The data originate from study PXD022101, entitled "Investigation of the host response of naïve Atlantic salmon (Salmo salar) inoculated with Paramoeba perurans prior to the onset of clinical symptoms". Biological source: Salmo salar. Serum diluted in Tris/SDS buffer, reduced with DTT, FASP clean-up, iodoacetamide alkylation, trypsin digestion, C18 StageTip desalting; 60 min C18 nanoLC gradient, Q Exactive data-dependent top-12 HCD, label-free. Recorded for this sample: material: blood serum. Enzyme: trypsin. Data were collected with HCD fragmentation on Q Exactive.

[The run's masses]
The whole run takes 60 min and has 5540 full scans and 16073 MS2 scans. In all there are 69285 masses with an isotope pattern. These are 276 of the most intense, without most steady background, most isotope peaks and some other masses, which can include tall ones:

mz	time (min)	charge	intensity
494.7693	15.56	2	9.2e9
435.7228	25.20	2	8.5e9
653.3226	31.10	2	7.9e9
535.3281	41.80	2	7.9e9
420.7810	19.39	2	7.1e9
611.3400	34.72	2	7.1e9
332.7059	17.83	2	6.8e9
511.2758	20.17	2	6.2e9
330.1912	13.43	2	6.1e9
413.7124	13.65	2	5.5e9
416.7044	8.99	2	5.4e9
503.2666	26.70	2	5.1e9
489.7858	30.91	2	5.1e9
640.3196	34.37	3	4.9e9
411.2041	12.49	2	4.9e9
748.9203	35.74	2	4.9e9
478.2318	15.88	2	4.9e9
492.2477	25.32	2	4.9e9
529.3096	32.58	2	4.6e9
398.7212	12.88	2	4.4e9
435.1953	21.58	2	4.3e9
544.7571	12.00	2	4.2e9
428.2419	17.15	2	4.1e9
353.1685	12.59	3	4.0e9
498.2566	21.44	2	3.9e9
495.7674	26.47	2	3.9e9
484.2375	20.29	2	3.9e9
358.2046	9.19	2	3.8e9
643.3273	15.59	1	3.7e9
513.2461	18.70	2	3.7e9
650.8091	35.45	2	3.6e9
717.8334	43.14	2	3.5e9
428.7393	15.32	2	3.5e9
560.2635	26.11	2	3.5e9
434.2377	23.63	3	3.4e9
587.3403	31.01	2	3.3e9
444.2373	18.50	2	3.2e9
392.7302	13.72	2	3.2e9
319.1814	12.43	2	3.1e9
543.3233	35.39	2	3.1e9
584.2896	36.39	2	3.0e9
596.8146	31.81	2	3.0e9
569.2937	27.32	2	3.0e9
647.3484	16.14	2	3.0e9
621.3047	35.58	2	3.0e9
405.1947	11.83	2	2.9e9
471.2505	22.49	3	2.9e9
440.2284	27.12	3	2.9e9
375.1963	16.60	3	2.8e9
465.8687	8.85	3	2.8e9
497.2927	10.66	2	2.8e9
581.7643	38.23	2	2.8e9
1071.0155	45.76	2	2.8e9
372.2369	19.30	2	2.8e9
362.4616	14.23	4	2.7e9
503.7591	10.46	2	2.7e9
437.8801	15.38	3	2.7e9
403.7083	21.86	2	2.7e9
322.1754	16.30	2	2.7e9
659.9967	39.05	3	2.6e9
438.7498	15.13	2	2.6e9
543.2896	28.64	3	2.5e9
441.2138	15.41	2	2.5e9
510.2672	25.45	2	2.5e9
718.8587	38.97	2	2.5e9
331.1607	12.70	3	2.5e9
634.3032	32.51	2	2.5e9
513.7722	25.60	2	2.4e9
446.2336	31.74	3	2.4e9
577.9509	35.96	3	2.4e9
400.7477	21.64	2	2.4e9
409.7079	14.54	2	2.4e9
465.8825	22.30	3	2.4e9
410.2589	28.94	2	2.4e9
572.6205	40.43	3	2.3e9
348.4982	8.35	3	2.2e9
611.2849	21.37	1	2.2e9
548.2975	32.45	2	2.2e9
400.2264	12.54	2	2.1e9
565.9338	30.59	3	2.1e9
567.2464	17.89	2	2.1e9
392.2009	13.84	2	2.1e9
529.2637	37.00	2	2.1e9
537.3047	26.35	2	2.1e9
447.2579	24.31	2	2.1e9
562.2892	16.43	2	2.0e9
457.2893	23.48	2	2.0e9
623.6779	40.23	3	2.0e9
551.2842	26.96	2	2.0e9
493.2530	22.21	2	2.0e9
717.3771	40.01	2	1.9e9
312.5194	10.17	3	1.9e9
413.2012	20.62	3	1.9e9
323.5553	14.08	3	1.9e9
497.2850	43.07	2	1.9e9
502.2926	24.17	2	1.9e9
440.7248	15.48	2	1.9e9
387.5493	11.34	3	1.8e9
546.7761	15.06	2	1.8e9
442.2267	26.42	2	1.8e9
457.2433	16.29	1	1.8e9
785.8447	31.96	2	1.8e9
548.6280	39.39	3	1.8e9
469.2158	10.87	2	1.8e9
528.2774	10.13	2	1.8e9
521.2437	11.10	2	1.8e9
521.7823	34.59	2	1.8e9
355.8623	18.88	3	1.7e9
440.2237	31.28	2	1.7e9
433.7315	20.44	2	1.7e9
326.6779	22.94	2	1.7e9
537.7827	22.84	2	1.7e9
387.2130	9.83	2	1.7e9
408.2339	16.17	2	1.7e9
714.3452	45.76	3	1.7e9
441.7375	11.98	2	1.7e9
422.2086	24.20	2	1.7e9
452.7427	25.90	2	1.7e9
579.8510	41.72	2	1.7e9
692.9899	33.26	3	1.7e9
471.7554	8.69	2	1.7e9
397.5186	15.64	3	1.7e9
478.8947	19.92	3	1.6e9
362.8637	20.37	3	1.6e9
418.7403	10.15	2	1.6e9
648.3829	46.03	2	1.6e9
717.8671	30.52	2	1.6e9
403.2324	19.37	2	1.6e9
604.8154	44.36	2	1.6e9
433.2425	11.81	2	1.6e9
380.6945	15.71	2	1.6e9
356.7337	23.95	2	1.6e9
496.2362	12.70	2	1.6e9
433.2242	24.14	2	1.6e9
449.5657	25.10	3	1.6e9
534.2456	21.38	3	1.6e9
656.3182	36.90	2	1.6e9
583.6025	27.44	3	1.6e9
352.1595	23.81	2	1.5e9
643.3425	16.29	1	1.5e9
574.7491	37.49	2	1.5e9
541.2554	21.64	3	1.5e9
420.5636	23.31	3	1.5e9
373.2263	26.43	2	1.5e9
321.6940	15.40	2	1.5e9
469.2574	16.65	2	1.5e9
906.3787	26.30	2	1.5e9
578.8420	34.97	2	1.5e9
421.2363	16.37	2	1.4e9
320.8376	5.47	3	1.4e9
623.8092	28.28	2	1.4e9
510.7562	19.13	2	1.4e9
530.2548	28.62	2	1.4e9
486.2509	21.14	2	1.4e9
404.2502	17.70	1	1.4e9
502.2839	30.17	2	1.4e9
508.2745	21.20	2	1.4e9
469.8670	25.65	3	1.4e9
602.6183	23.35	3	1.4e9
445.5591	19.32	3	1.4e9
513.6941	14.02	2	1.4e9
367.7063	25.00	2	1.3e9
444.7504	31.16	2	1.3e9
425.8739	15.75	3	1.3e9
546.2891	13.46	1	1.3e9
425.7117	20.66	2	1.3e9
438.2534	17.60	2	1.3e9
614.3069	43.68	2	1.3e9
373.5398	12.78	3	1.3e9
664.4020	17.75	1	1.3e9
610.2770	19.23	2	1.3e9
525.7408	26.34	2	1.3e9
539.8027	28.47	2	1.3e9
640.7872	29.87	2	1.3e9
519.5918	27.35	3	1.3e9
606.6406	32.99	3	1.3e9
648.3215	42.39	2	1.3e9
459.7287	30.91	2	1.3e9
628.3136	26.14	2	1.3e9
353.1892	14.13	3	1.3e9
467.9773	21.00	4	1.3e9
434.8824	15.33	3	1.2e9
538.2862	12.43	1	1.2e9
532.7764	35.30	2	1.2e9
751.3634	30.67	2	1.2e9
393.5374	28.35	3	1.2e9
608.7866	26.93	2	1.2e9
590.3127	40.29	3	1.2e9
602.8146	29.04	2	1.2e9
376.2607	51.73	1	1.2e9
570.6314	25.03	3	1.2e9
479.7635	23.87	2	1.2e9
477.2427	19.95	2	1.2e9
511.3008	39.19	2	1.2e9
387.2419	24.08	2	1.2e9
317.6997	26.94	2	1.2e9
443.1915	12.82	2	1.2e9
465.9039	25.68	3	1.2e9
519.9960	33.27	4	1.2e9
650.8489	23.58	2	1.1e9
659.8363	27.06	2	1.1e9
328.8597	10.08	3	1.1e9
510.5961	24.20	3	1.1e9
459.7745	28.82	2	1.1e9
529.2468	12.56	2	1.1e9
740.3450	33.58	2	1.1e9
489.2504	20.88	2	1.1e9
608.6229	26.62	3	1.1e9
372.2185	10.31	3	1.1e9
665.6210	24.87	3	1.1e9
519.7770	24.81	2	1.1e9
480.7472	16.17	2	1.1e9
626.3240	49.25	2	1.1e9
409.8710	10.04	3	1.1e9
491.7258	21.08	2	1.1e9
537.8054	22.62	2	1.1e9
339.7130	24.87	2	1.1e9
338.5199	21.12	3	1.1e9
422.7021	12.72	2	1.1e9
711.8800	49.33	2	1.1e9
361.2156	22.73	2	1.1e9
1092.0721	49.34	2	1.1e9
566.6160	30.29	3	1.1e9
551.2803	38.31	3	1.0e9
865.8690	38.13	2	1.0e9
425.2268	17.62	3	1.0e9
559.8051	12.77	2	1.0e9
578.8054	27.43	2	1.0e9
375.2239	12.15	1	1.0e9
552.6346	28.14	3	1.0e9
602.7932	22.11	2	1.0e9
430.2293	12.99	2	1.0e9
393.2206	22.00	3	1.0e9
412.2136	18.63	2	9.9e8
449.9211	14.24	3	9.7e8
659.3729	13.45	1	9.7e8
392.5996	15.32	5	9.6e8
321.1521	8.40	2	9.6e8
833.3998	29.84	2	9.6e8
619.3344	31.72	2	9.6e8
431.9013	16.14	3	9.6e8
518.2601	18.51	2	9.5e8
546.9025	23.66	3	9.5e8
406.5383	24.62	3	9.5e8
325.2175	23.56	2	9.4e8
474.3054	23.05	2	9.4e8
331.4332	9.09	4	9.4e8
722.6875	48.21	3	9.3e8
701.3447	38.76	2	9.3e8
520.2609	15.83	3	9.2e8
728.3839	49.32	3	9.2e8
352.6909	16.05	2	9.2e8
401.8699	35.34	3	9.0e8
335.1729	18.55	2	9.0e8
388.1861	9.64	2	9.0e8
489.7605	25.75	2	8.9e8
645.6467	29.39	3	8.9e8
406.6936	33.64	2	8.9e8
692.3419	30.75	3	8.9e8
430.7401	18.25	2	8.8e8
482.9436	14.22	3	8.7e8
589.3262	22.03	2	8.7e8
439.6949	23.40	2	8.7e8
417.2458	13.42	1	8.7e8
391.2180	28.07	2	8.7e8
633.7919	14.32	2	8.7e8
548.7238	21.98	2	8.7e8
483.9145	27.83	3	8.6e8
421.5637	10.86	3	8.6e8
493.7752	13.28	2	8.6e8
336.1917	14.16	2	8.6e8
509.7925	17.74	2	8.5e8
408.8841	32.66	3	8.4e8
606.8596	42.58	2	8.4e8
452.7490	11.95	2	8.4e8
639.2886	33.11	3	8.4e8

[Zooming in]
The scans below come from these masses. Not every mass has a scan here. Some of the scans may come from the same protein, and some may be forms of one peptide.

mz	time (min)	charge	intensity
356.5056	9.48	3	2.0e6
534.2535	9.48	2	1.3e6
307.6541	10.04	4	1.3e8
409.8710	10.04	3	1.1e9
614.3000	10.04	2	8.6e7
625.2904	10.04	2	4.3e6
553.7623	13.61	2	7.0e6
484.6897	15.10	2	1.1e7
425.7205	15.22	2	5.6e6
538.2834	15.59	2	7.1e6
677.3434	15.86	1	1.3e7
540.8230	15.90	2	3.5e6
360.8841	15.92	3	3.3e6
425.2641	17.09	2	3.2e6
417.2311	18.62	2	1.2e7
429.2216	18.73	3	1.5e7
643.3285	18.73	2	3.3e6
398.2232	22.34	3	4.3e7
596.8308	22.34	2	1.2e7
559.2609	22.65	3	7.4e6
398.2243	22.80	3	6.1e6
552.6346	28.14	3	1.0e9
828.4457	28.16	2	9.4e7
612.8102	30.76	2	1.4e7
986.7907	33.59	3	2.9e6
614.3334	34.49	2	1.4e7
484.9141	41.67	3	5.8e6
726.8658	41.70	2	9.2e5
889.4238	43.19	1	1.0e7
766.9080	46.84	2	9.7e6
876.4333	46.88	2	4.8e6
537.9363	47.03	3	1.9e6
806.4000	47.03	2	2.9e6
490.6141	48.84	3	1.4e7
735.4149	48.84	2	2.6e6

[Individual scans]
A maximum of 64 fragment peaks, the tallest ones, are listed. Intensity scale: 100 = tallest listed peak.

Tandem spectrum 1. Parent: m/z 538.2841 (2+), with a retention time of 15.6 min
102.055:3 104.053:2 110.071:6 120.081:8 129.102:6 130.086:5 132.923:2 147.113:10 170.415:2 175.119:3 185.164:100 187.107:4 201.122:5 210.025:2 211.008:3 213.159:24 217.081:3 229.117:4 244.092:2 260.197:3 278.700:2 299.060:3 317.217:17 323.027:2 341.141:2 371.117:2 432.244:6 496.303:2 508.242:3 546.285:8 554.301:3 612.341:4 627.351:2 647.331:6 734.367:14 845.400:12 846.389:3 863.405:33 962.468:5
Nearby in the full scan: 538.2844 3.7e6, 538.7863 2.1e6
Top candidate: LVESTNDGLK
P(correct): 0.99
Source protein: Uncharacterized protein (LOC106570873, A0ABM3CXL7)
Interpreted peaks: 147.113 = y1, 260.197 = y2, 317.217 = y3, 432.244 = y4, 546.285 = y5, 647.331 = y6, 734.367 = y7, 863.405 = y8, 962.468 = y9, 213.159 = b2, 129.102 = y1-H2O, 130.086 = y1-NH3, 845.400 = y8-H2O, 846.389 = y8-NH3, 185.164 = a2, 201.122 = internal VE-CO, 217.081 = internal ES, 229.117 = internal VE, 102.055 = imm. E

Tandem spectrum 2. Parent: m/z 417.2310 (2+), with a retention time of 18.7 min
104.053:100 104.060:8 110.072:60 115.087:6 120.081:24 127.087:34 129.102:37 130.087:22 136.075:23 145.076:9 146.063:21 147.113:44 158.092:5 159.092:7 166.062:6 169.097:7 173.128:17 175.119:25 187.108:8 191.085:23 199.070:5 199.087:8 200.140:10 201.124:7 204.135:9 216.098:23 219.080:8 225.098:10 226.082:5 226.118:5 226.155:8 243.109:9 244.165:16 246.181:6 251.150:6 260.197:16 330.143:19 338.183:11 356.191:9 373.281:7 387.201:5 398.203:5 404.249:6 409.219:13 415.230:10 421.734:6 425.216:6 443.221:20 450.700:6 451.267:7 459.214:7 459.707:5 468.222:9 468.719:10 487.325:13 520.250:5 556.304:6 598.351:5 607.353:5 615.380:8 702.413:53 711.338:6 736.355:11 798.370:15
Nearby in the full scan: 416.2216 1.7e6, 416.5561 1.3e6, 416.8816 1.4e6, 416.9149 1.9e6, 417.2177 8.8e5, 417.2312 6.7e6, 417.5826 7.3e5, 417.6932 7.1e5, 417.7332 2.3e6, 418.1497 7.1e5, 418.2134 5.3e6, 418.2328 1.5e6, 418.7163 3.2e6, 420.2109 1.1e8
Top candidate: MSQNILK
P(correct): 0.99
Source protein: Uncharacterized protein (LOC106570873, A0ABM3CXL7)
Interpreted peaks: 147.113 = y1, 260.197 = y2, 373.281 = y3, 487.325 = y4, 244.165 = y4++, 615.380 = y5, 702.413 = y6, 219.080 = b2, 129.102 = y1-H2O, 130.087 = y1-NH3, 598.351 = y5-NH3, 191.085 = a2, 330.143 = internal SQN, 356.191 = internal QNI, 443.221 = internal SQNI, 104.053 = imm. M

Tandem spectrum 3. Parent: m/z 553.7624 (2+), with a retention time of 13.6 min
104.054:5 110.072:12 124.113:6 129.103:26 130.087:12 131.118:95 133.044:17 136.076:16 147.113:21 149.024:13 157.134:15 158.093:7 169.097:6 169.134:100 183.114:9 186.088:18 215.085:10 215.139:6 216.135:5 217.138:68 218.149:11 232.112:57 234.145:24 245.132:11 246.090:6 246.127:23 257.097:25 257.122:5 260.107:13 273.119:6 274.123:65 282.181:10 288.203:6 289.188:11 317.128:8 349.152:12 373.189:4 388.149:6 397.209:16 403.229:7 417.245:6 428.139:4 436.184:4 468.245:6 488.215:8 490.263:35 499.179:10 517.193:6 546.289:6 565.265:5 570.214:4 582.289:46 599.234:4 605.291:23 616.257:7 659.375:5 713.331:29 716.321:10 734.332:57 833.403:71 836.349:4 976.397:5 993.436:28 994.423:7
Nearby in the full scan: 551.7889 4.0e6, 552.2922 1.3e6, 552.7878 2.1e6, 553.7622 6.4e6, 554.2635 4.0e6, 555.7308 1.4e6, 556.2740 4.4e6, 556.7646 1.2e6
Top candidate: IC[Carbamidomethyl]VEDSNAAK
P(correct): 0.99
Source protein: Uncharacterized protein (LOC106570873, A0ABM3CXL7)
Interpreted peaks: 147.113 = y1, 218.149 = y2, 289.188 = y3, 403.229 = y4, 490.263 = y5, 605.291 = y6, 734.332 = y7, 833.403 = y8, 993.436 = y9, 274.123 = b2, 373.189 = b3, 129.103 = y1-H2O, 130.087 = y1-NH3, 716.321 = y7-H2O, 976.397 = y9-NH3, 488.215 = y9-H2O++, 246.127 = a2, 273.119 = internal SNA, 388.149 = internal DSNA, 133.044 = imm. C(cam)

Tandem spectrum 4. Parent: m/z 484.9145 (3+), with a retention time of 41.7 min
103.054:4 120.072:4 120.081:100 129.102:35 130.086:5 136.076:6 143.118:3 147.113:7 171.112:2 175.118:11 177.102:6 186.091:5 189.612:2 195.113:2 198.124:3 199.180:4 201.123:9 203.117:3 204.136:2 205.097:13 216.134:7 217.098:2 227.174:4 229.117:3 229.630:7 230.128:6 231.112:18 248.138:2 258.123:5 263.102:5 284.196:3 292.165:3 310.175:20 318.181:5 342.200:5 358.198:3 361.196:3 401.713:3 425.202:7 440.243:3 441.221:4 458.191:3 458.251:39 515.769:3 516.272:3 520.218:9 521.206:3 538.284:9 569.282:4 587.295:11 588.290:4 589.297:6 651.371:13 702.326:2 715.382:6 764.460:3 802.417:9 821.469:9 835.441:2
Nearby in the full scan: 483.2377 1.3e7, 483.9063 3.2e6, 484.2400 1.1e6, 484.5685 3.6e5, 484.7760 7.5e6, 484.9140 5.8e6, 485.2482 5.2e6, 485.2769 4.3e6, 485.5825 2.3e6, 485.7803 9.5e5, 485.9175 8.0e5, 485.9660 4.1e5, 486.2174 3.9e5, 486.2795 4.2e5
Top candidate: QFFDLSKEPWR
P(correct): 0.99
Source protein: Uncharacterized protein (LOC106570873, A0ABM3CXL7)
Interpreted peaks: 175.118 = y1, 361.196 = y2, 458.251 = y3, 229.630 = y3++, 587.295 = y4, 715.382 = y5, 358.198 = y5++, 802.417 = y6, 401.713 = y6++, 515.769 = y8++, 589.297 = y9++, 441.221 = y3-NH3, 569.282 = y4-H2O, 258.123 = b2-H2O, 520.218 = b4-H2O, 521.206 = b4-NH3, 248.138 = a2, 198.124 = internal SK-H2O, 201.123 = internal LS, 216.134 = internal SK, 229.117 = internal DL, 263.102 = internal FD, 120.081 = imm. F, 516.272 = y8++ isotope
Probable co-eluting peptide: FGILLDYK, 2+, precursor 484.78. Ions: 147.113 = y1, 205.097 = b2, 310.175 = y2, 318.181 = b3, 425.202 = y3, 538.284 = y4, 651.371 = y5, 821.469 = y7

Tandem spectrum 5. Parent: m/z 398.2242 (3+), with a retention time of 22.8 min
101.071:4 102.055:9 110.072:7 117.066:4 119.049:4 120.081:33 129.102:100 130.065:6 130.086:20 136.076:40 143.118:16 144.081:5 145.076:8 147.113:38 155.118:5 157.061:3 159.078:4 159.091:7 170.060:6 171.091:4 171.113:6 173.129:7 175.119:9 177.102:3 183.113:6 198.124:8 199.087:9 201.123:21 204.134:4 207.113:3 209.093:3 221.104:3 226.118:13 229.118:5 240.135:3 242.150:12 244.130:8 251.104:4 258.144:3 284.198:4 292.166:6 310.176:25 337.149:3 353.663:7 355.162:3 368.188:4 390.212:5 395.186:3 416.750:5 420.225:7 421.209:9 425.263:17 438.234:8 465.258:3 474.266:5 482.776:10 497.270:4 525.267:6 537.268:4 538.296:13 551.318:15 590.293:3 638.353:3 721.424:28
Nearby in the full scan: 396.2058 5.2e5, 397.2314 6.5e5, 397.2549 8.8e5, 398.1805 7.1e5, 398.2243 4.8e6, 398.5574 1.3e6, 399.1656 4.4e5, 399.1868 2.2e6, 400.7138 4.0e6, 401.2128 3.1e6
Top candidate: VEDKGLLQYK
P(correct): 0.99
Source protein: Complement C3 (LOC106595495, A0A1S3QRL5)
Interpreted peaks: 147.113 = y1, 310.176 = y2, 438.234 = y3, 551.318 = y4, 721.424 = y6, 425.263 = y7++, 482.776 = y8++, 229.118 = b2, 129.102 = y1-H2O, 130.086 = y1-NH3, 292.166 = y2-H2O, 420.225 = y3-H2O, 421.209 = y3-NH3, 416.750 = y7-NH3++, 474.266 = y8-NH3++, 538.296 = y9-H2O++, 201.123 = a2, 284.198 = internal GLL, 101.071 = imm. Q, 102.055 = imm. E, 136.076 = imm. Y

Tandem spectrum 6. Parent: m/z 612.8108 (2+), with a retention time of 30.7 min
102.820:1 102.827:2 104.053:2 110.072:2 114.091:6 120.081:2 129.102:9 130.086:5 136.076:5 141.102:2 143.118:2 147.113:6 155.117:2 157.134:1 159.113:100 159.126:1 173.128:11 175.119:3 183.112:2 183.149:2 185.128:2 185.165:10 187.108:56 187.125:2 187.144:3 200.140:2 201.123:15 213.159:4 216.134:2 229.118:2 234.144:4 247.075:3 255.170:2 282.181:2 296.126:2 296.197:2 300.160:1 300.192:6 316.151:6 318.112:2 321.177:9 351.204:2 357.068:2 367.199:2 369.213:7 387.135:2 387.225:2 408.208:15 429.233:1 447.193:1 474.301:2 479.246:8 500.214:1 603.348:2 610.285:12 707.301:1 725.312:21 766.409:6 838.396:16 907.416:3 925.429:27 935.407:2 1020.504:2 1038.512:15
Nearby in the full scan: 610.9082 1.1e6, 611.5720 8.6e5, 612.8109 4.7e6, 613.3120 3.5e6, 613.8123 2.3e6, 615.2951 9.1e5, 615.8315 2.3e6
Top candidate: SVLSIDMASSSK
P(correct): 0.99
Source protein: Uncharacterized protein (LOC106570873, A0ABM3CXL7)
Interpreted peaks: 147.113 = y1, 234.144 = y2, 321.177 = y3, 408.208 = y4, 479.246 = y5, 610.285 = y6, 725.312 = y7, 838.396 = y8, 925.429 = y9, 1038.512 = y10, 187.108 = b2, 300.192 = b3, 387.225 = b4, 129.102 = y1-H2O, 130.086 = y1-NH3, 216.134 = y2-H2O, 707.301 = y7-H2O, 907.416 = y9-H2O, 1020.504 = y10-H2O, 282.181 = b3-H2O, 369.213 = b4-H2O, 159.113 = a2, 173.128 = internal LS-CO, 183.112 = internal LS-H2O, 185.165 = internal VL-CO, 201.123 = internal LS, 213.159 = internal VL, 229.118 = internal ID, 247.075 = internal DM, 316.151 = internal SID, 318.112 = internal DMA, 429.233 = internal LSID, 447.193 = internal SIDM, 104.053 = imm. M

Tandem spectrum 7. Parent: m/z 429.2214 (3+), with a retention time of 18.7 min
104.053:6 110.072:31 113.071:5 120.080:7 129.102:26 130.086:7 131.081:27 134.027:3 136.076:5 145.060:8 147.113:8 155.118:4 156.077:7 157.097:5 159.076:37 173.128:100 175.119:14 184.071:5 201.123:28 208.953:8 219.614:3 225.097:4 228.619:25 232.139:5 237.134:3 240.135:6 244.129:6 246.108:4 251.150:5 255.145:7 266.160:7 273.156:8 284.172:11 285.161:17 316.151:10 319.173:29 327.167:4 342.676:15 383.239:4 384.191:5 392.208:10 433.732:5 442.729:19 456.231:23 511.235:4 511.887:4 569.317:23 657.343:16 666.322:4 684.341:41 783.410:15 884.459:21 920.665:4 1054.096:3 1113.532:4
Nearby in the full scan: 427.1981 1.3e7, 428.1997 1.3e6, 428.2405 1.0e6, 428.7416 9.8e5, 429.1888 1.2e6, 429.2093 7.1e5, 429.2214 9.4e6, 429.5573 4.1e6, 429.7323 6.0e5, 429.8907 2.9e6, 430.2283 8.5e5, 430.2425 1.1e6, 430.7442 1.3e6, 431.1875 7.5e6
Top candidate: TGSGVTVDLHSGR
P(correct): 0.99
Source protein: Uncharacterized protein (LOC106570873, A0ABM3CXL7)
Interpreted peaks: 175.119 = y1, 232.139 = y2, 319.173 = y3, 456.231 = y4, 228.619 = y4++, 569.317 = y5, 285.161 = y5++, 684.341 = y6, 342.676 = y6++, 783.410 = y7, 392.208 = y7++, 884.459 = y8, 442.729 = y8++, 159.076 = b2, 246.108 = b3, 219.614 = y4-H2O++, 433.732 = y8-H2O++, 384.191 = b5-H2O, 131.081 = a2, 129.102 = internal GV-CO, 145.060 = internal GS, 157.097 = internal GV, 173.128 = internal VT-CO, 201.123 = internal VT, 225.097 = internal HS, 244.129 = internal SGV, 251.150 = internal LH, 316.151 = internal TVD, 110.072 = imm. H

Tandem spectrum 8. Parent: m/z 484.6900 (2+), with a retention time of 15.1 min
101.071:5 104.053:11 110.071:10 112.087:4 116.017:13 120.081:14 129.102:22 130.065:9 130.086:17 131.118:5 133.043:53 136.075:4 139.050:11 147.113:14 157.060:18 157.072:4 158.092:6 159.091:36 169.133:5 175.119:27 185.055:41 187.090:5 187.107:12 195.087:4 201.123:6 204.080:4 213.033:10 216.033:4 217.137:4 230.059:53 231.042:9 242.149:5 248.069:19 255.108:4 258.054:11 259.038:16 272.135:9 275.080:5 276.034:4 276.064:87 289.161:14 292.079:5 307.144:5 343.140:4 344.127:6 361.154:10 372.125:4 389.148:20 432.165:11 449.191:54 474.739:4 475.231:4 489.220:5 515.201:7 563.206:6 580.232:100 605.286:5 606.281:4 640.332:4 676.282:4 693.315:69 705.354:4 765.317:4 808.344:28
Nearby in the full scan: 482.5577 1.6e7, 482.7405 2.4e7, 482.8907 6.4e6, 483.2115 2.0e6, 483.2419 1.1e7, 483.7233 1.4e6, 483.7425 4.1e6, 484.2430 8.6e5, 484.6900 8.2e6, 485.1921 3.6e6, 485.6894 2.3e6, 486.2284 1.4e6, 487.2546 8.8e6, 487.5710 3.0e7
Top candidate: C[Carbamidomethyl]DIMC[Carbamidomethyl]NR
P(correct): 0.99
Source protein: Uncharacterized protein (LOC106570873, A0ABM3CXL7)
Interpreted peaks: 175.119 = y1, 289.161 = y2, 449.191 = y3, 580.232 = y4, 693.315 = y5, 808.344 = y6, 276.064 = b2, 389.148 = b3, 158.092 = y1-NH3, 272.135 = y2-NH3, 432.165 = y3-NH3, 563.206 = y4-NH3, 258.054 = b2-H2O, 133.043 = a1, 248.069 = a2, 361.154 = a3, 275.080 = internal C[Carbamidomethyl]N, 292.079 = internal MC[Carbamidomethyl], 104.053 = imm. M, 112.087 = imm. R-NH3

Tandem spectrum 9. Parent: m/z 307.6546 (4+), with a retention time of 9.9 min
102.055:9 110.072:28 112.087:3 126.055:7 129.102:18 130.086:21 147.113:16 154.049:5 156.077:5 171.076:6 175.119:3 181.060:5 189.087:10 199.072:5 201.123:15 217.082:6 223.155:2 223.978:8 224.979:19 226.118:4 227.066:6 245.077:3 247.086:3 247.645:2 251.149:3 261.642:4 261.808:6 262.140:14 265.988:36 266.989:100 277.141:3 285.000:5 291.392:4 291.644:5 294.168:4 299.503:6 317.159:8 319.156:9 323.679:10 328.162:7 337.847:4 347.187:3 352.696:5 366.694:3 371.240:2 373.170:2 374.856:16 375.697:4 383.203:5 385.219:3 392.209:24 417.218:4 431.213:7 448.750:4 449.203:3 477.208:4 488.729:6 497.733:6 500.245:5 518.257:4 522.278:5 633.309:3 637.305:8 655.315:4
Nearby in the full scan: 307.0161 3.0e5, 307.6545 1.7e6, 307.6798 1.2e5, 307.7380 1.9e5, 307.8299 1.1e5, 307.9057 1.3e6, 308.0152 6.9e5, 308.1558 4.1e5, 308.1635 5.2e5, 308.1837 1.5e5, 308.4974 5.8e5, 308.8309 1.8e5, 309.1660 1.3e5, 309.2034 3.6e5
Top candidate: SEDLHRVEDK
P(correct): 0.99
Source protein: Complement C3 (LOC106595495, A0A1S3QRL5)
Interpreted peaks: 147.113 = y1, 262.140 = y2, 323.679 = y5++, 392.209 = y6++, 261.808 = y6+++, 448.750 = y7++, 299.503 = y7+++, 337.847 = y8+++, 217.082 = b2, 129.102 = y1-H2O, 130.086 = y1-NH3, 373.170 = y3-H2O, 383.203 = y6-H2O++, 199.072 = b2-H2O, 189.087 = a2, 385.219 = internal RVE, 500.245 = internal RVED, 522.278 = internal DLHR, 102.055 = imm. E, 110.072 = imm. H, 112.087 = imm. R-NH3

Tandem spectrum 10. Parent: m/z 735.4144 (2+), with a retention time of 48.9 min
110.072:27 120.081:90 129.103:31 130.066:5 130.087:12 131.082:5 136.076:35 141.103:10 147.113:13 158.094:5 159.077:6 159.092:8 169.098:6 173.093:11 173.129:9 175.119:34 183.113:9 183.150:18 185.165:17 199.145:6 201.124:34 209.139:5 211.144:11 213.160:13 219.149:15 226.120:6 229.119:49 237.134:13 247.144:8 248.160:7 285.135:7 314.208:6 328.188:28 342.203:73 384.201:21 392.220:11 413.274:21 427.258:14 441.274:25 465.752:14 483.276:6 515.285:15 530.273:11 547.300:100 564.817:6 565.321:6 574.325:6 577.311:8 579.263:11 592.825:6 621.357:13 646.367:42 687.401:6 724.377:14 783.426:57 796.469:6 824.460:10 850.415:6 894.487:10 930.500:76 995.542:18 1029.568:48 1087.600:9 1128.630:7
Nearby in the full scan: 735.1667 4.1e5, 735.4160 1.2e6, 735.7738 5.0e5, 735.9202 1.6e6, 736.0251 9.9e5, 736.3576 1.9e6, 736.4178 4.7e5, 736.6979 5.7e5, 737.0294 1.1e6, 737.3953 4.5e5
Top candidate: IDLVVFHVPFQR
P(correct): 0.99
Source protein: Uncharacterized protein (LOC106570873, A0ABM3CXL7)
Interpreted peaks: 175.119 = y1, 547.300 = y4, 646.367 = y5, 783.426 = y6, 392.220 = y6++, 930.500 = y7, 465.752 = y7++, 1029.568 = y8, 515.285 = y8++, 1128.630 = y9, 564.817 = y9++, 621.357 = y10++, 229.119 = b2, 342.203 = b3, 441.274 = b4, 687.401 = b6, 824.460 = b7, 158.094 = y1-NH3, 530.273 = y4-NH3, 201.124 = a2, 314.208 = a3, 413.274 = a4, 796.469 = a7, 185.165 = internal LV-CO, 199.145 = internal VV, 209.139 = internal HV-CO, 213.160 = internal LV, 219.149 = internal VF-CO, 237.134 = internal HV, 247.144 = internal VF, 285.135 = internal FH, 328.188 = internal DLV, 384.201 = internal VFH, 427.258 = internal DLVV, 483.276 = internal VVFH, 110.072 = imm. H, 120.081 = imm. F, 565.321 = y9++ isotope

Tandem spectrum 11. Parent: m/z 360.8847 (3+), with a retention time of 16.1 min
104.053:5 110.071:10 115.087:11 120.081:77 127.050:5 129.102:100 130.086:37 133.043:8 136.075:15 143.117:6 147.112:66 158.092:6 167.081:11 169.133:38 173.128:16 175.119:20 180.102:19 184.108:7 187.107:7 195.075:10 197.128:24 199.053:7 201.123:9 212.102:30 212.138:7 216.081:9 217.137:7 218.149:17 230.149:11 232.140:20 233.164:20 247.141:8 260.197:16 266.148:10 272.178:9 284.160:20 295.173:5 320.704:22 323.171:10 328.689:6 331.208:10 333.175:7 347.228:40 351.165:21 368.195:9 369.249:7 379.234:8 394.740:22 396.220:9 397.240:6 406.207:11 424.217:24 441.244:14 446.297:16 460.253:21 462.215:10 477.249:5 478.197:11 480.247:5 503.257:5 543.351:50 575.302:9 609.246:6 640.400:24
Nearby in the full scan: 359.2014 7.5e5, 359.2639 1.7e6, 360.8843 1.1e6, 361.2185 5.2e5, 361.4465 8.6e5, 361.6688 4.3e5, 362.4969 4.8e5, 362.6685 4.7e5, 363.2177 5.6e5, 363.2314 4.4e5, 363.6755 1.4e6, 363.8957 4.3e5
Top candidate: TKPNPPVSLK
P(correct): 0.99
Source protein: Uncharacterized protein (LOC106570873, A0ABM3CXL7)
Interpreted peaks: 147.112 = y1, 260.197 = y2, 347.228 = y3, 446.297 = y4, 543.351 = y5, 272.178 = y5++, 640.400 = y6, 320.704 = y6++, 230.149 = b2, 441.244 = b4, 129.102 = y1-H2O, 130.086 = y1-NH3, 212.138 = b2-H2O, 424.217 = b4-NH3, 266.148 = internal PVS-H2O, 284.160 = internal PVS, 406.207 = internal PNPP

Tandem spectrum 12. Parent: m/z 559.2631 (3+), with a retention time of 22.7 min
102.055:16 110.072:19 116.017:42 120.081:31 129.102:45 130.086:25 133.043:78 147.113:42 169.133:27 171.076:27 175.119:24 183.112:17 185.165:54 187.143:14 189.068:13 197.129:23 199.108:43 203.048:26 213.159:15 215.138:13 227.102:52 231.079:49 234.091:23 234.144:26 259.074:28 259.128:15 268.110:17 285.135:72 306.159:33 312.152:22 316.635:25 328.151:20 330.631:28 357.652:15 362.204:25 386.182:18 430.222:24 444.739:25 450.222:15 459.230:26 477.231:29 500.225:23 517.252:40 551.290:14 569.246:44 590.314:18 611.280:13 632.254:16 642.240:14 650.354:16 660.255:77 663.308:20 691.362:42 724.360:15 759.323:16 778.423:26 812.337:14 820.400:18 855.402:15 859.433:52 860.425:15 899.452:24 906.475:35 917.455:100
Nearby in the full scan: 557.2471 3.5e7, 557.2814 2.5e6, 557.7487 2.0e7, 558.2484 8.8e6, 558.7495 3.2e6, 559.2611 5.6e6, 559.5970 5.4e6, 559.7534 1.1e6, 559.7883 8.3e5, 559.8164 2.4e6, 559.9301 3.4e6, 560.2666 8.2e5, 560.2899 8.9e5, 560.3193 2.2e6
Top candidate: FHTNC[Carbamidomethyl]VPETLDNTK
P(correct): 0.99
Source protein: Uncharacterized protein (LOC106570873, A0ABM3CXL7)
Interpreted peaks: 147.113 = y1, 362.204 = y3, 477.231 = y4, 590.314 = y5, 691.362 = y6, 820.400 = y7, 917.455 = y8, 459.230 = y8++, 285.135 = b2, 386.182 = b3, 500.225 = b4, 660.255 = b5, 330.631 = b5++, 759.323 = b6, 129.102 = y1-H2O, 130.086 = y1-NH3, 899.452 = y8-H2O, 450.222 = y8-H2O++, 642.240 = b5-H2O, 328.151 = internal PET, 102.055 = imm. E, 110.072 = imm. H, 120.081 = imm. F, 133.043 = imm. C(cam)

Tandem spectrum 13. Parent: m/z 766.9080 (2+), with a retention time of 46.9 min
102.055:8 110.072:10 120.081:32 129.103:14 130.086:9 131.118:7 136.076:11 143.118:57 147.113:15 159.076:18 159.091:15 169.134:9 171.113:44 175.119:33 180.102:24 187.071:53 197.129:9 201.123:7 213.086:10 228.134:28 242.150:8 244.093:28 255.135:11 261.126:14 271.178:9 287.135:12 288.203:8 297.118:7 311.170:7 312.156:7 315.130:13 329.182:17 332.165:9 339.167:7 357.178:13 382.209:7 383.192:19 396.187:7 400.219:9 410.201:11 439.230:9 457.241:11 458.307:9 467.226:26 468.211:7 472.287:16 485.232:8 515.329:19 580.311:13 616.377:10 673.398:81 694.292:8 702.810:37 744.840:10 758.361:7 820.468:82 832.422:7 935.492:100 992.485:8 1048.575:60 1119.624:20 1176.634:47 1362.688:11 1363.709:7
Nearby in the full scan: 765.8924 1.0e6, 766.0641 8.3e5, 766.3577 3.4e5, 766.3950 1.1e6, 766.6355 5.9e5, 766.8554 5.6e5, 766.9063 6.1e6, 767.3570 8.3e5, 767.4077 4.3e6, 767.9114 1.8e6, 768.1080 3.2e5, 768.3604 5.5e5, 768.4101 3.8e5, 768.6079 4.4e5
Top candidate: GLGEGALDFGTGGLLR
P(correct): 0.99
Source protein: Uncharacterized protein (LOC106570873, A0ABM3CXL7)
Interpreted peaks: 175.119 = y1, 288.203 = y2, 458.307 = y4, 515.329 = y5, 616.377 = y6, 673.398 = y7, 820.468 = y8, 935.492 = y9, 1048.575 = y10, 1119.624 = y11, 1176.634 = y12, 1362.688 = y14, 171.113 = b2, 228.134 = b3, 357.178 = b4, 485.232 = b6, 271.178 = y2-NH3, 339.167 = b4-H2O, 396.187 = b5-H2O, 467.226 = b6-H2O, 580.311 = b7-H2O, 143.118 = a2, 329.182 = a4, 457.241 = a6, 159.076 = internal GT, 187.071 = internal GE, 242.150 = internal GAL, 244.093 = internal GEG, 315.130 = internal GEGA, 102.055 = imm. E, 120.081 = imm. F

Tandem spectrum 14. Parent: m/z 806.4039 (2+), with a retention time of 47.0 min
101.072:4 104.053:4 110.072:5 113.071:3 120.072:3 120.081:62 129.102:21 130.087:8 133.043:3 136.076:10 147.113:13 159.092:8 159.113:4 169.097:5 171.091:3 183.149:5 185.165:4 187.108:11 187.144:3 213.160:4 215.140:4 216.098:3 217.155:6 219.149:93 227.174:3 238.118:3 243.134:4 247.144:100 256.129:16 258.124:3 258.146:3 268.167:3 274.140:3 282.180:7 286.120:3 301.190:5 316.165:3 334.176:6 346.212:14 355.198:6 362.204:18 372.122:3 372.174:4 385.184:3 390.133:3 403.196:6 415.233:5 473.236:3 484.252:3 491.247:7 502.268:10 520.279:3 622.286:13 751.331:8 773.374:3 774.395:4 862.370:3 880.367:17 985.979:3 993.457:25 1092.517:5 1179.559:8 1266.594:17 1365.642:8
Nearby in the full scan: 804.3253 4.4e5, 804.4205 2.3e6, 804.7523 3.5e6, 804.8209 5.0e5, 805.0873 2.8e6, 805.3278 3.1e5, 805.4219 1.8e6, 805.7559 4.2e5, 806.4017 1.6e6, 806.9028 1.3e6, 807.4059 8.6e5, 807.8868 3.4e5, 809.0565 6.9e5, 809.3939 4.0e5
Top candidate: VFVSSVIEEMESQK
P(correct): 0.99
Source protein: Uncharacterized protein (LOC106570873, A0ABM3CXL7)
Interpreted peaks: 147.113 = y1, 362.204 = y3, 491.247 = y4, 622.286 = y5, 751.331 = y6, 880.367 = y7, 993.457 = y8, 1092.517 = y9, 1179.559 = y10, 1266.594 = y11, 1365.642 = y12, 247.144 = b2, 346.212 = b3, 520.279 = b5, 129.102 = y1-H2O, 130.087 = y1-NH3, 258.146 = y2-NH3, 473.236 = y4-H2O, 862.370 = y7-H2O, 415.233 = b4-H2O, 502.268 = b5-H2O, 219.149 = a2, 159.113 = internal VS-CO, 169.097 = internal VS-H2O, 185.165 = internal VI-CO, 187.108 = internal VS, 213.160 = internal VI, 215.140 = internal IE-CO, 216.098 = internal SQ, 243.134 = internal IE, 256.129 = internal VSS-H2O, 274.140 = internal VSS, 316.165 = internal FVS-H2O, 334.176 = internal FVS, 372.122 = internal EEM-H2O, 372.174 = internal IEE, 390.133 = internal EEM, 101.072 = imm. Q, 104.053 = imm. M, 120.081 = imm. F

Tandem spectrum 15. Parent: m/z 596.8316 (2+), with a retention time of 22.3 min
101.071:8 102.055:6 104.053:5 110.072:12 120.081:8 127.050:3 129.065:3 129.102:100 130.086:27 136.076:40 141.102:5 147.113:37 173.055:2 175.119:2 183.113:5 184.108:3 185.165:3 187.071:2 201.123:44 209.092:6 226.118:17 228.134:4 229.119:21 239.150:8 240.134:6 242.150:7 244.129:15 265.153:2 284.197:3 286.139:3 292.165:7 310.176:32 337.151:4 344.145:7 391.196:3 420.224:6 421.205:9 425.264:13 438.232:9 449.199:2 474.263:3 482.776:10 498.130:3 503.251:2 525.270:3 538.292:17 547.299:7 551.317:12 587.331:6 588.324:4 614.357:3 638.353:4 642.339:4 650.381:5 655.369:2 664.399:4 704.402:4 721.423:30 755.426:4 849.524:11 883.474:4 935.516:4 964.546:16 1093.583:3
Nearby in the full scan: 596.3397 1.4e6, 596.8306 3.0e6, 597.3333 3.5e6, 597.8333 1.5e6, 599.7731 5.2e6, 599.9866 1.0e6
The same neutral mass as scan 5, in a different charge state. The peaks in common include scan 5's b2, y1, y2, y3, y4, y6, y7++ and y8++.
Top candidate: VEDKGLLQYK
P(correct): 0.99
Source protein: Complement C3 (LOC106595495, A0A1S3QRL5)
Interpreted peaks: 147.113 = y1, 310.176 = y2, 438.232 = y3, 551.317 = y4, 664.399 = y5, 721.423 = y6, 849.524 = y7, 425.264 = y7++, 964.546 = y8, 482.776 = y8++, 1093.583 = y9, 547.299 = y9++, 229.119 = b2, 344.145 = b3, 642.339 = b6, 755.426 = b7, 883.474 = b8, 129.102 = y1-H2O, 130.086 = y1-NH3, 292.165 = y2-H2O, 420.224 = y3-H2O, 421.205 = y3-NH3, 704.402 = y6-NH3, 474.263 = y8-NH3++, 538.292 = y9-H2O++, 201.123 = a2, 588.324 = parent-NH3++, 242.150 = internal LQ, 244.129 = internal DK, 284.197 = internal GLL, 101.071 = imm. Q, 102.055 = imm. E, 136.076 = imm. Y

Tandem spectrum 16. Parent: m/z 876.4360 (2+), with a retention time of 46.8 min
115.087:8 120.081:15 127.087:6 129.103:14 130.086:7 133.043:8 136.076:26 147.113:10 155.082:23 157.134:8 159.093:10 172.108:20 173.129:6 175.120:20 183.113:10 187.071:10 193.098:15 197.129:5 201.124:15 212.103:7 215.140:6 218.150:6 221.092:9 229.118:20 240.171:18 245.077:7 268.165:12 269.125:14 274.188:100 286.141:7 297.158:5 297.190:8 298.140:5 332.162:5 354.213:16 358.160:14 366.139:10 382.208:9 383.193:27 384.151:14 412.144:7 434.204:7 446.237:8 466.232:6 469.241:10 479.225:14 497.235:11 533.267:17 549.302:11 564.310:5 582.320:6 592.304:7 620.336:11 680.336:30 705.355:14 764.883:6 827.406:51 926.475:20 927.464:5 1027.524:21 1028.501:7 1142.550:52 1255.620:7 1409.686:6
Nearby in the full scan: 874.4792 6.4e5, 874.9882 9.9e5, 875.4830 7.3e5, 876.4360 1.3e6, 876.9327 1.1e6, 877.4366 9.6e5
Top candidate: IDGGPGIDTVFFSGDVR
P(correct): 0.99
Source protein: Uncharacterized protein (LOC106570873, A0ABM3CXL7)
Interpreted peaks: 175.120 = y1, 274.188 = y2, 446.237 = y4, 533.267 = y5, 680.336 = y6, 827.406 = y7, 926.475 = y8, 1027.524 = y9, 1142.550 = y10, 1255.620 = y11, 1409.686 = y13, 705.355 = y13++, 229.118 = b2, 286.141 = b3, 497.235 = b6, 479.225 = b6-H2O, 592.304 = b7-H2O, 201.124 = a2, 469.241 = a6, 127.087 = internal GP-CO, 155.082 = internal GP, 212.103 = internal GGP, 268.165 = internal PGI, 269.125 = internal GGPG, 383.193 = internal PGID, 120.081 = imm. F

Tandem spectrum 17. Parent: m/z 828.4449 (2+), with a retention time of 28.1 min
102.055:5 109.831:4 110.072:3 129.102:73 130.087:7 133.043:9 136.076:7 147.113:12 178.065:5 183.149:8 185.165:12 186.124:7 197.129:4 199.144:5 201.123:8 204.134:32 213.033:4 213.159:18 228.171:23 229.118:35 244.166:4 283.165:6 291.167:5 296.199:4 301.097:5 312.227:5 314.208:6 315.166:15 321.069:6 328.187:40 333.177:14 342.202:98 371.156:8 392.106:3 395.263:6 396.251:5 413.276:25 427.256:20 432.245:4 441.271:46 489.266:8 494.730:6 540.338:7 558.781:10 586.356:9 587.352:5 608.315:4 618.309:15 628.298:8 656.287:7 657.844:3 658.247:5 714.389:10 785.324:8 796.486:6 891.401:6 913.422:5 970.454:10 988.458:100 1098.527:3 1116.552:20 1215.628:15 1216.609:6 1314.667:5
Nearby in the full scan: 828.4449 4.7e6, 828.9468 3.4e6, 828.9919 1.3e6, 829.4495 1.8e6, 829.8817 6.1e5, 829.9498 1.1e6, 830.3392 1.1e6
Top candidate: IDLVVKPGTDEGVEGK
P(correct): 0.99
Source protein: Complement C3 (LOC106595495, A0A1S3QRL5)
Interpreted peaks: 147.113 = y1, 204.134 = y2, 333.177 = y3, 432.245 = y4, 489.266 = y5, 618.309 = y6, 891.401 = y9, 988.458 = y10, 494.730 = y10++, 1116.552 = y11, 558.781 = y11++, 1215.628 = y12, 608.315 = y12++, 657.844 = y13++, 714.389 = y14++, 229.118 = b2, 342.202 = b3, 441.271 = b4, 540.338 = b5, 129.102 = y1-H2O, 130.087 = y1-NH3, 186.124 = y2-H2O, 315.166 = y3-H2O, 970.454 = y10-H2O, 201.123 = a2, 314.208 = a3, 413.276 = a4, 185.165 = internal LV-CO, 199.144 = internal VV, 213.159 = internal LV, 228.171 = internal VK, 312.227 = internal LVV, 328.187 = internal DLV, 371.156 = internal PGTD, 427.256 = internal DLVV, 102.055 = imm. E

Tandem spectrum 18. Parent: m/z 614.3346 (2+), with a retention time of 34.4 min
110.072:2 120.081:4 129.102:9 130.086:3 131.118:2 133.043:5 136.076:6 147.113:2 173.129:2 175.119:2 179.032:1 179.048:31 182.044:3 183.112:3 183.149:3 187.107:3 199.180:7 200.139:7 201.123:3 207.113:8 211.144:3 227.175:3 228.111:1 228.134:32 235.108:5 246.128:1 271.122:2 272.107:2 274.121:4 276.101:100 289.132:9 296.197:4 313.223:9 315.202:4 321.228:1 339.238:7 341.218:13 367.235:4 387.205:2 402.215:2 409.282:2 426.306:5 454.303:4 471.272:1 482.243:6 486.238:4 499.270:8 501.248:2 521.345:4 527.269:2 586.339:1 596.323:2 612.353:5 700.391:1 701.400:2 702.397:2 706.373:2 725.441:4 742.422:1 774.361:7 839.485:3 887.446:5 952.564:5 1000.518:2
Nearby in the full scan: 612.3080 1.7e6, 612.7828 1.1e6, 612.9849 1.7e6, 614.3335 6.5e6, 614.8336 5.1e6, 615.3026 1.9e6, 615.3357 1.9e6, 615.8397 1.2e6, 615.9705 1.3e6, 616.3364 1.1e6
Top candidate: GGILLC[Carbamidomethyl]KPIPC[Carbamidomethyl]
P(correct): 0.99
Source protein: Uncharacterized protein (LOC106570873, A0ABM3CXL7)
Interpreted peaks: 179.048 = y1, 276.101 = y2, 486.238 = y4, 774.361 = y6, 887.446 = y7, 228.134 = b3, 341.218 = b4, 454.303 = b5, 742.422 = b7, 839.485 = b8, 952.564 = b9, 596.323 = b6-H2O, 200.139 = a3, 313.223 = a4, 426.306 = a5, 183.149 = internal PI-CO, 199.180 = internal IL-CO, 211.144 = internal PI, 227.175 = internal IL, 246.128 = internal LC[Carbamidomethyl]-CO, 274.121 = internal LC[Carbamidomethyl], 289.132 = internal C[Carbamidomethyl]K, 339.238 = internal KPI, 387.205 = internal LLC[Carbamidomethyl], 402.215 = internal LC[Carbamidomethyl]K, 499.270 = internal LC[Carbamidomethyl]KP, 133.043 = imm. C(cam)

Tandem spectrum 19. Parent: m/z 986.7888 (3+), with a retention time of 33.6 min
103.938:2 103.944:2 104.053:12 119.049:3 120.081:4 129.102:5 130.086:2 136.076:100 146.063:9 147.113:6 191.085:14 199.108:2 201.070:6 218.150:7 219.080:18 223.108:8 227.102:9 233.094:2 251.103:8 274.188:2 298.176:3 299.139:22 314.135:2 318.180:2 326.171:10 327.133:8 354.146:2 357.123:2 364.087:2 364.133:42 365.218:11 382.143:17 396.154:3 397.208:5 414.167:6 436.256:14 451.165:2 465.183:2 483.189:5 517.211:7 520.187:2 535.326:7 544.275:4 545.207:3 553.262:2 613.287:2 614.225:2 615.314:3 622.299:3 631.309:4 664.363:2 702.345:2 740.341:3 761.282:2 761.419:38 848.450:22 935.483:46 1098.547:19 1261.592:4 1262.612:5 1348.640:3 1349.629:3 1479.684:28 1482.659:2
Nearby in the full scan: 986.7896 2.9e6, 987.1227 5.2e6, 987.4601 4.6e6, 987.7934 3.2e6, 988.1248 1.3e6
Top candidate: unknown

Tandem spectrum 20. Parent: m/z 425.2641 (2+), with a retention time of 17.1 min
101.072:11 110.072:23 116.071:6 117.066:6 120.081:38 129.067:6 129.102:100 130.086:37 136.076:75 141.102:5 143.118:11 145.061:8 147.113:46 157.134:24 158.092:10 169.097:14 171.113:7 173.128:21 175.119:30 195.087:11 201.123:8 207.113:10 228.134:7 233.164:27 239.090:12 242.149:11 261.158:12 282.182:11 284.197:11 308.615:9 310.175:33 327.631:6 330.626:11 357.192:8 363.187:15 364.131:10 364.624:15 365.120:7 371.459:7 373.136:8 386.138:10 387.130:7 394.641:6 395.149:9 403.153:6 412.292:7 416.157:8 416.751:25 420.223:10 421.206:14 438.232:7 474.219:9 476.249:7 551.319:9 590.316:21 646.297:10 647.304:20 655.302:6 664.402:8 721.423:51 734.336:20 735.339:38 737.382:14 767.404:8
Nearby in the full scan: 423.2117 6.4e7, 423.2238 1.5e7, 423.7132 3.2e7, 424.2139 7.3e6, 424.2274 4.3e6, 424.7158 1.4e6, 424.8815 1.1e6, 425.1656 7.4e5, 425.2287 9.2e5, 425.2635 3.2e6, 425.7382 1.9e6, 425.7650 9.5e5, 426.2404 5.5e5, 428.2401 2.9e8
Relative to scan 15, the neutral mass is about 343.13 Da lighter. Recurring here: that scan's y1, y2, y3, y4, y5 and y6. Moved by the same mass: that scan's b7 to 412.292 (b4 here).
Top candidate: KGLLQYK
P(correct): 0.99
Source protein: Complement C3 (LOC106595495, A0A1S3QRL5)
Interpreted peaks: 147.113 = y1, 310.175 = y2, 438.232 = y3, 551.319 = y4, 664.402 = y5, 721.423 = y6, 412.292 = b4, 129.102 = y1-H2O, 130.086 = y1-NH3, 420.223 = y3-H2O, 421.206 = y3-NH3, 169.097 = b2-NH3, 282.182 = b3-NH3, 416.751 = parent-NH3++, 284.197 = internal GLL, 101.072 = imm. Q, 136.076 = imm. Y

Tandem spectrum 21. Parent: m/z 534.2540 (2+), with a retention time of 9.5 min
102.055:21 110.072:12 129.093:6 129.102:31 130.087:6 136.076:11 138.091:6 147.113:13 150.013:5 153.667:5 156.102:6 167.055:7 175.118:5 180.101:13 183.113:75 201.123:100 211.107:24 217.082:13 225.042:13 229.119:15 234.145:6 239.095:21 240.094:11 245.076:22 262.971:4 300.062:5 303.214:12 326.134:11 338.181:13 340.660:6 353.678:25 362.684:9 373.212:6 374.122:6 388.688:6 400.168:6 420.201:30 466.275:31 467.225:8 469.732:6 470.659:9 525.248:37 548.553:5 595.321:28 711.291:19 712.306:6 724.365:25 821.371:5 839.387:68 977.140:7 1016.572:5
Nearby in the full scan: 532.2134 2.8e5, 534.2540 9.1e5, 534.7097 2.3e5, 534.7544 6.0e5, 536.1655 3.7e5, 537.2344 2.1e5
Top candidate: EVDEEYRK
P(correct): 0.99
Source protein: Uncharacterized protein (LOC106570873, A0ABM3CXL7)
Interpreted peaks: 147.113 = y1, 303.214 = y2, 466.275 = y3, 595.321 = y4, 724.365 = y5, 362.684 = y5++, 839.387 = y6, 420.201 = y6++, 469.732 = y7++, 229.119 = b2, 129.102 = y1-H2O, 130.087 = y1-NH3, 353.678 = y5-H2O++, 821.371 = y6-H2O, 211.107 = b2-H2O, 326.134 = b3-H2O, 102.055 = a1, 201.123 = a2, 525.248 = parent-H2O++, 217.082 = internal DE-CO, 245.076 = internal DE, 374.122 = internal DEE, 136.076 = imm. Y

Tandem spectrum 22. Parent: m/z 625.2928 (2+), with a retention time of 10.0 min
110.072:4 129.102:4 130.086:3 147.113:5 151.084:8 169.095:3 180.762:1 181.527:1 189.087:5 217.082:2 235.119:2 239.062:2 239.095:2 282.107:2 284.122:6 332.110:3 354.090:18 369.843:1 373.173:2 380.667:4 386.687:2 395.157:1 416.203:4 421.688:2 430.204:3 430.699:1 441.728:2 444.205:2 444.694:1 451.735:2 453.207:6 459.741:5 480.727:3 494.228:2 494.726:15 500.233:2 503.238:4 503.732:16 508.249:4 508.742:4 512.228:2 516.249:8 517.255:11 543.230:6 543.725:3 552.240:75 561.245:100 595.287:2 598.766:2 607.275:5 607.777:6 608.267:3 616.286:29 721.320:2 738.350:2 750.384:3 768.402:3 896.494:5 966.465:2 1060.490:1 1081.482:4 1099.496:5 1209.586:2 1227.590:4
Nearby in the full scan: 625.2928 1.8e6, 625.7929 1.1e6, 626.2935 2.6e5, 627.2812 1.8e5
Against scan 9, this peptide measures about 21.98 Da heavier. Recurring here: scan 9's b2 and y1. Shifted by that mass, divided by the ion's charge: that scan's y2 to 284.122, y7++ to 459.741.
Top candidate: SEDLHRVEDK plus a sodium ion in place of a proton (+21.982 Da), site not determined
P(correct): 0.90
Source protein: Complement C3 (LOC106595495, A0A1S3QRL5)
Interpreted peaks: 147.113 = y1, 284.122 = y2, 512.228 = y4, 459.741 = y7++, 517.255 = y8++, 217.082 = b2, 332.110 = b3, 738.350 = b6, 966.465 = b8, 552.240 = b9++, 129.102 = y1-H2O, 130.086 = y1-NH3, 395.157 = y3-H2O, 508.249 = y8-H2O++, 508.742 = y8-NH3++, 721.320 = b6-NH3, 543.230 = b9-H2O++, 543.725 = b9-NH3++, 189.087 = a2, 616.286 = parent-H2O++, 110.072 = imm. H

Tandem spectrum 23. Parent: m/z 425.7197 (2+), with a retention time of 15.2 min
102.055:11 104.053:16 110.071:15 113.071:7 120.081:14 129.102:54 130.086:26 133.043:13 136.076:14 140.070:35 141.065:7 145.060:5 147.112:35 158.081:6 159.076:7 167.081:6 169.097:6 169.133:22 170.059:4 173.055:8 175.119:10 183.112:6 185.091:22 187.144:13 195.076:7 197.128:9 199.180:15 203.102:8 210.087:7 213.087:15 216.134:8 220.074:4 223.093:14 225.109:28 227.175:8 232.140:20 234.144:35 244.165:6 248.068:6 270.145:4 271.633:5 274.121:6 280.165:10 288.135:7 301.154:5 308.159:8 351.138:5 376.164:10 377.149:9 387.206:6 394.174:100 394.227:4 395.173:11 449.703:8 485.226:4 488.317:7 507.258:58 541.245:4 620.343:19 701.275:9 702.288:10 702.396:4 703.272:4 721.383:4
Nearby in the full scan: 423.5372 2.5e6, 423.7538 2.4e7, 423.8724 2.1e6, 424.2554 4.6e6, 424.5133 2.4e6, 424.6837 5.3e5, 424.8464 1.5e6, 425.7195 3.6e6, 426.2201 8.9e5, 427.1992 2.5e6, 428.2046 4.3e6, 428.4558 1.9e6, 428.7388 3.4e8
Top candidate: ETLIC[Carbamidomethyl]SK
P(correct): 0.99
Source protein: Uncharacterized protein (LOC106570873, A0ABM3CXL7)
Interpreted peaks: 147.112 = y1, 234.144 = y2, 394.174 = y3, 507.258 = y4, 620.343 = y5, 721.383 = y6, 129.102 = y1-H2O, 130.086 = y1-NH3, 216.134 = y2-H2O, 376.164 = y3-H2O, 377.149 = y3-NH3, 213.087 = b2-H2O, 102.055 = a1, 203.102 = a2, 387.206 = internal LIC[Carbamidomethyl], 133.043 = imm. C(cam)

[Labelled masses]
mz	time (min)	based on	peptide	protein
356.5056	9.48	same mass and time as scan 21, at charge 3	EVDEEYRK	Uncharacterized protein (A0ABM3CXL7)
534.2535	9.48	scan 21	EVDEEYRK	Uncharacterized protein (A0ABM3CXL7)
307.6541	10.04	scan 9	SEDLHRVEDK	Complement C3 (A0A1S3QRL5)
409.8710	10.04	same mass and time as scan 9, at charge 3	SEDLHRVEDK	Complement C3 (A0A1S3QRL5)
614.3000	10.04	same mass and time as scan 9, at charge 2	SEDLHRVEDK	Complement C3 (A0A1S3QRL5)
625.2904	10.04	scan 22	SEDLHRVEDK plus a sodium ion in place of a proton (+21.982 Da), site not determined	Complement C3 (A0A1S3QRL5)
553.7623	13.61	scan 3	IC[Carbamidomethyl]VEDSNAAK	Uncharacterized protein (A0ABM3CXL7)
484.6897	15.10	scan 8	C[Carbamidomethyl]DIMC[Carbamidomethyl]NR	Uncharacterized protein (A0ABM3CXL7)
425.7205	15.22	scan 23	ETLIC[Carbamidomethyl]SK	Uncharacterized protein (A0ABM3CXL7)
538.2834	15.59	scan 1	LVESTNDGLK	Uncharacterized protein (A0ABM3CXL7)
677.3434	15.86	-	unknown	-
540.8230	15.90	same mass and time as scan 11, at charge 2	TKPNPPVSLK	Uncharacterized protein (A0ABM3CXL7)
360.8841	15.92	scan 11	TKPNPPVSLK	Uncharacterized protein (A0ABM3CXL7)
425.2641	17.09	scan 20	KGLLQYK	Complement C3 (A0A1S3QRL5)
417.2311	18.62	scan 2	MSQNILK	Uncharacterized protein (A0ABM3CXL7)
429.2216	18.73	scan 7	TGSGVTVDLHSGR	Uncharacterized protein (A0ABM3CXL7)
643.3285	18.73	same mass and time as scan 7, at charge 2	TGSGVTVDLHSGR	Uncharacterized protein (A0ABM3CXL7)
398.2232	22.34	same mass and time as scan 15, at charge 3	VEDKGLLQYK	Complement C3 (A0A1S3QRL5)
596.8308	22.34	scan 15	VEDKGLLQYK	Complement C3 (A0A1S3QRL5)
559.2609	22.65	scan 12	FHTNC[Carbamidomethyl]VPETLDNTK	Uncharacterized protein (A0ABM3CXL7)
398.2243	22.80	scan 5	VEDKGLLQYK	Complement C3 (A0A1S3QRL5)
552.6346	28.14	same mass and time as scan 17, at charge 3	IDLVVKPGTDEGVEGK	Complement C3 (A0A1S3QRL5)
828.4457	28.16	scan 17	IDLVVKPGTDEGVEGK	Complement C3 (A0A1S3QRL5)
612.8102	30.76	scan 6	SVLSIDMASSSK	Uncharacterized protein (A0ABM3CXL7)
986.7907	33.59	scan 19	unknown	-
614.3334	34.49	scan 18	GGILLC[Carbamidomethyl]KPIPC[Carbamidomethyl]	Uncharacterized protein (A0ABM3CXL7)
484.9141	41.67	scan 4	QFFDLSKEPWR	Uncharacterized protein (A0ABM3CXL7)
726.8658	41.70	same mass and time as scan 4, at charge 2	QFFDLSKEPWR	Uncharacterized protein (A0ABM3CXL7)
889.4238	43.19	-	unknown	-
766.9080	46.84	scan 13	GLGEGALDFGTGGLLR	Uncharacterized protein (A0ABM3CXL7)
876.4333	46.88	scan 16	IDGGPGIDTVFFSGDVR	Uncharacterized protein (A0ABM3CXL7)
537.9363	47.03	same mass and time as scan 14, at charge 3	VFVSSVIEEMESQK	Uncharacterized protein (A0ABM3CXL7)
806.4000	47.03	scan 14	VFVSSVIEEMESQK	Uncharacterized protein (A0ABM3CXL7)
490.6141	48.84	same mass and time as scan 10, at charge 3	IDLVVFHVPFQR	Uncharacterized protein (A0ABM3CXL7)
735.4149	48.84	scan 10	IDLVVFHVPFQR	Uncharacterized protein (A0ABM3CXL7)

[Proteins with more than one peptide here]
- Scans 1, 2, 3, 4, 6, 7, 8, 10, 11, 12, 13, 14, 16, 18, 21 and 23: 16 peptides of Uncharacterized protein (LOC106570873, A0ABM3CXL7). These scans cover residues 122-131, 448-454, 599-614, 618-625, 915-928, 1003-1014, 1245-1255, 1392-1403, 1504-1533, 1794-1803, 1867-1880, 2043-2053, 2194-2203, 2243-2249 and 2278-2284 of its 2626 residues.
- Scans 5, 9, 15, 17, 20 and 22: 4 peptides of Complement C3 (LOC106595495, A0A1S3QRL5). These scans cover residues 1562-1577 and 1605-1620 of its 1664 residues.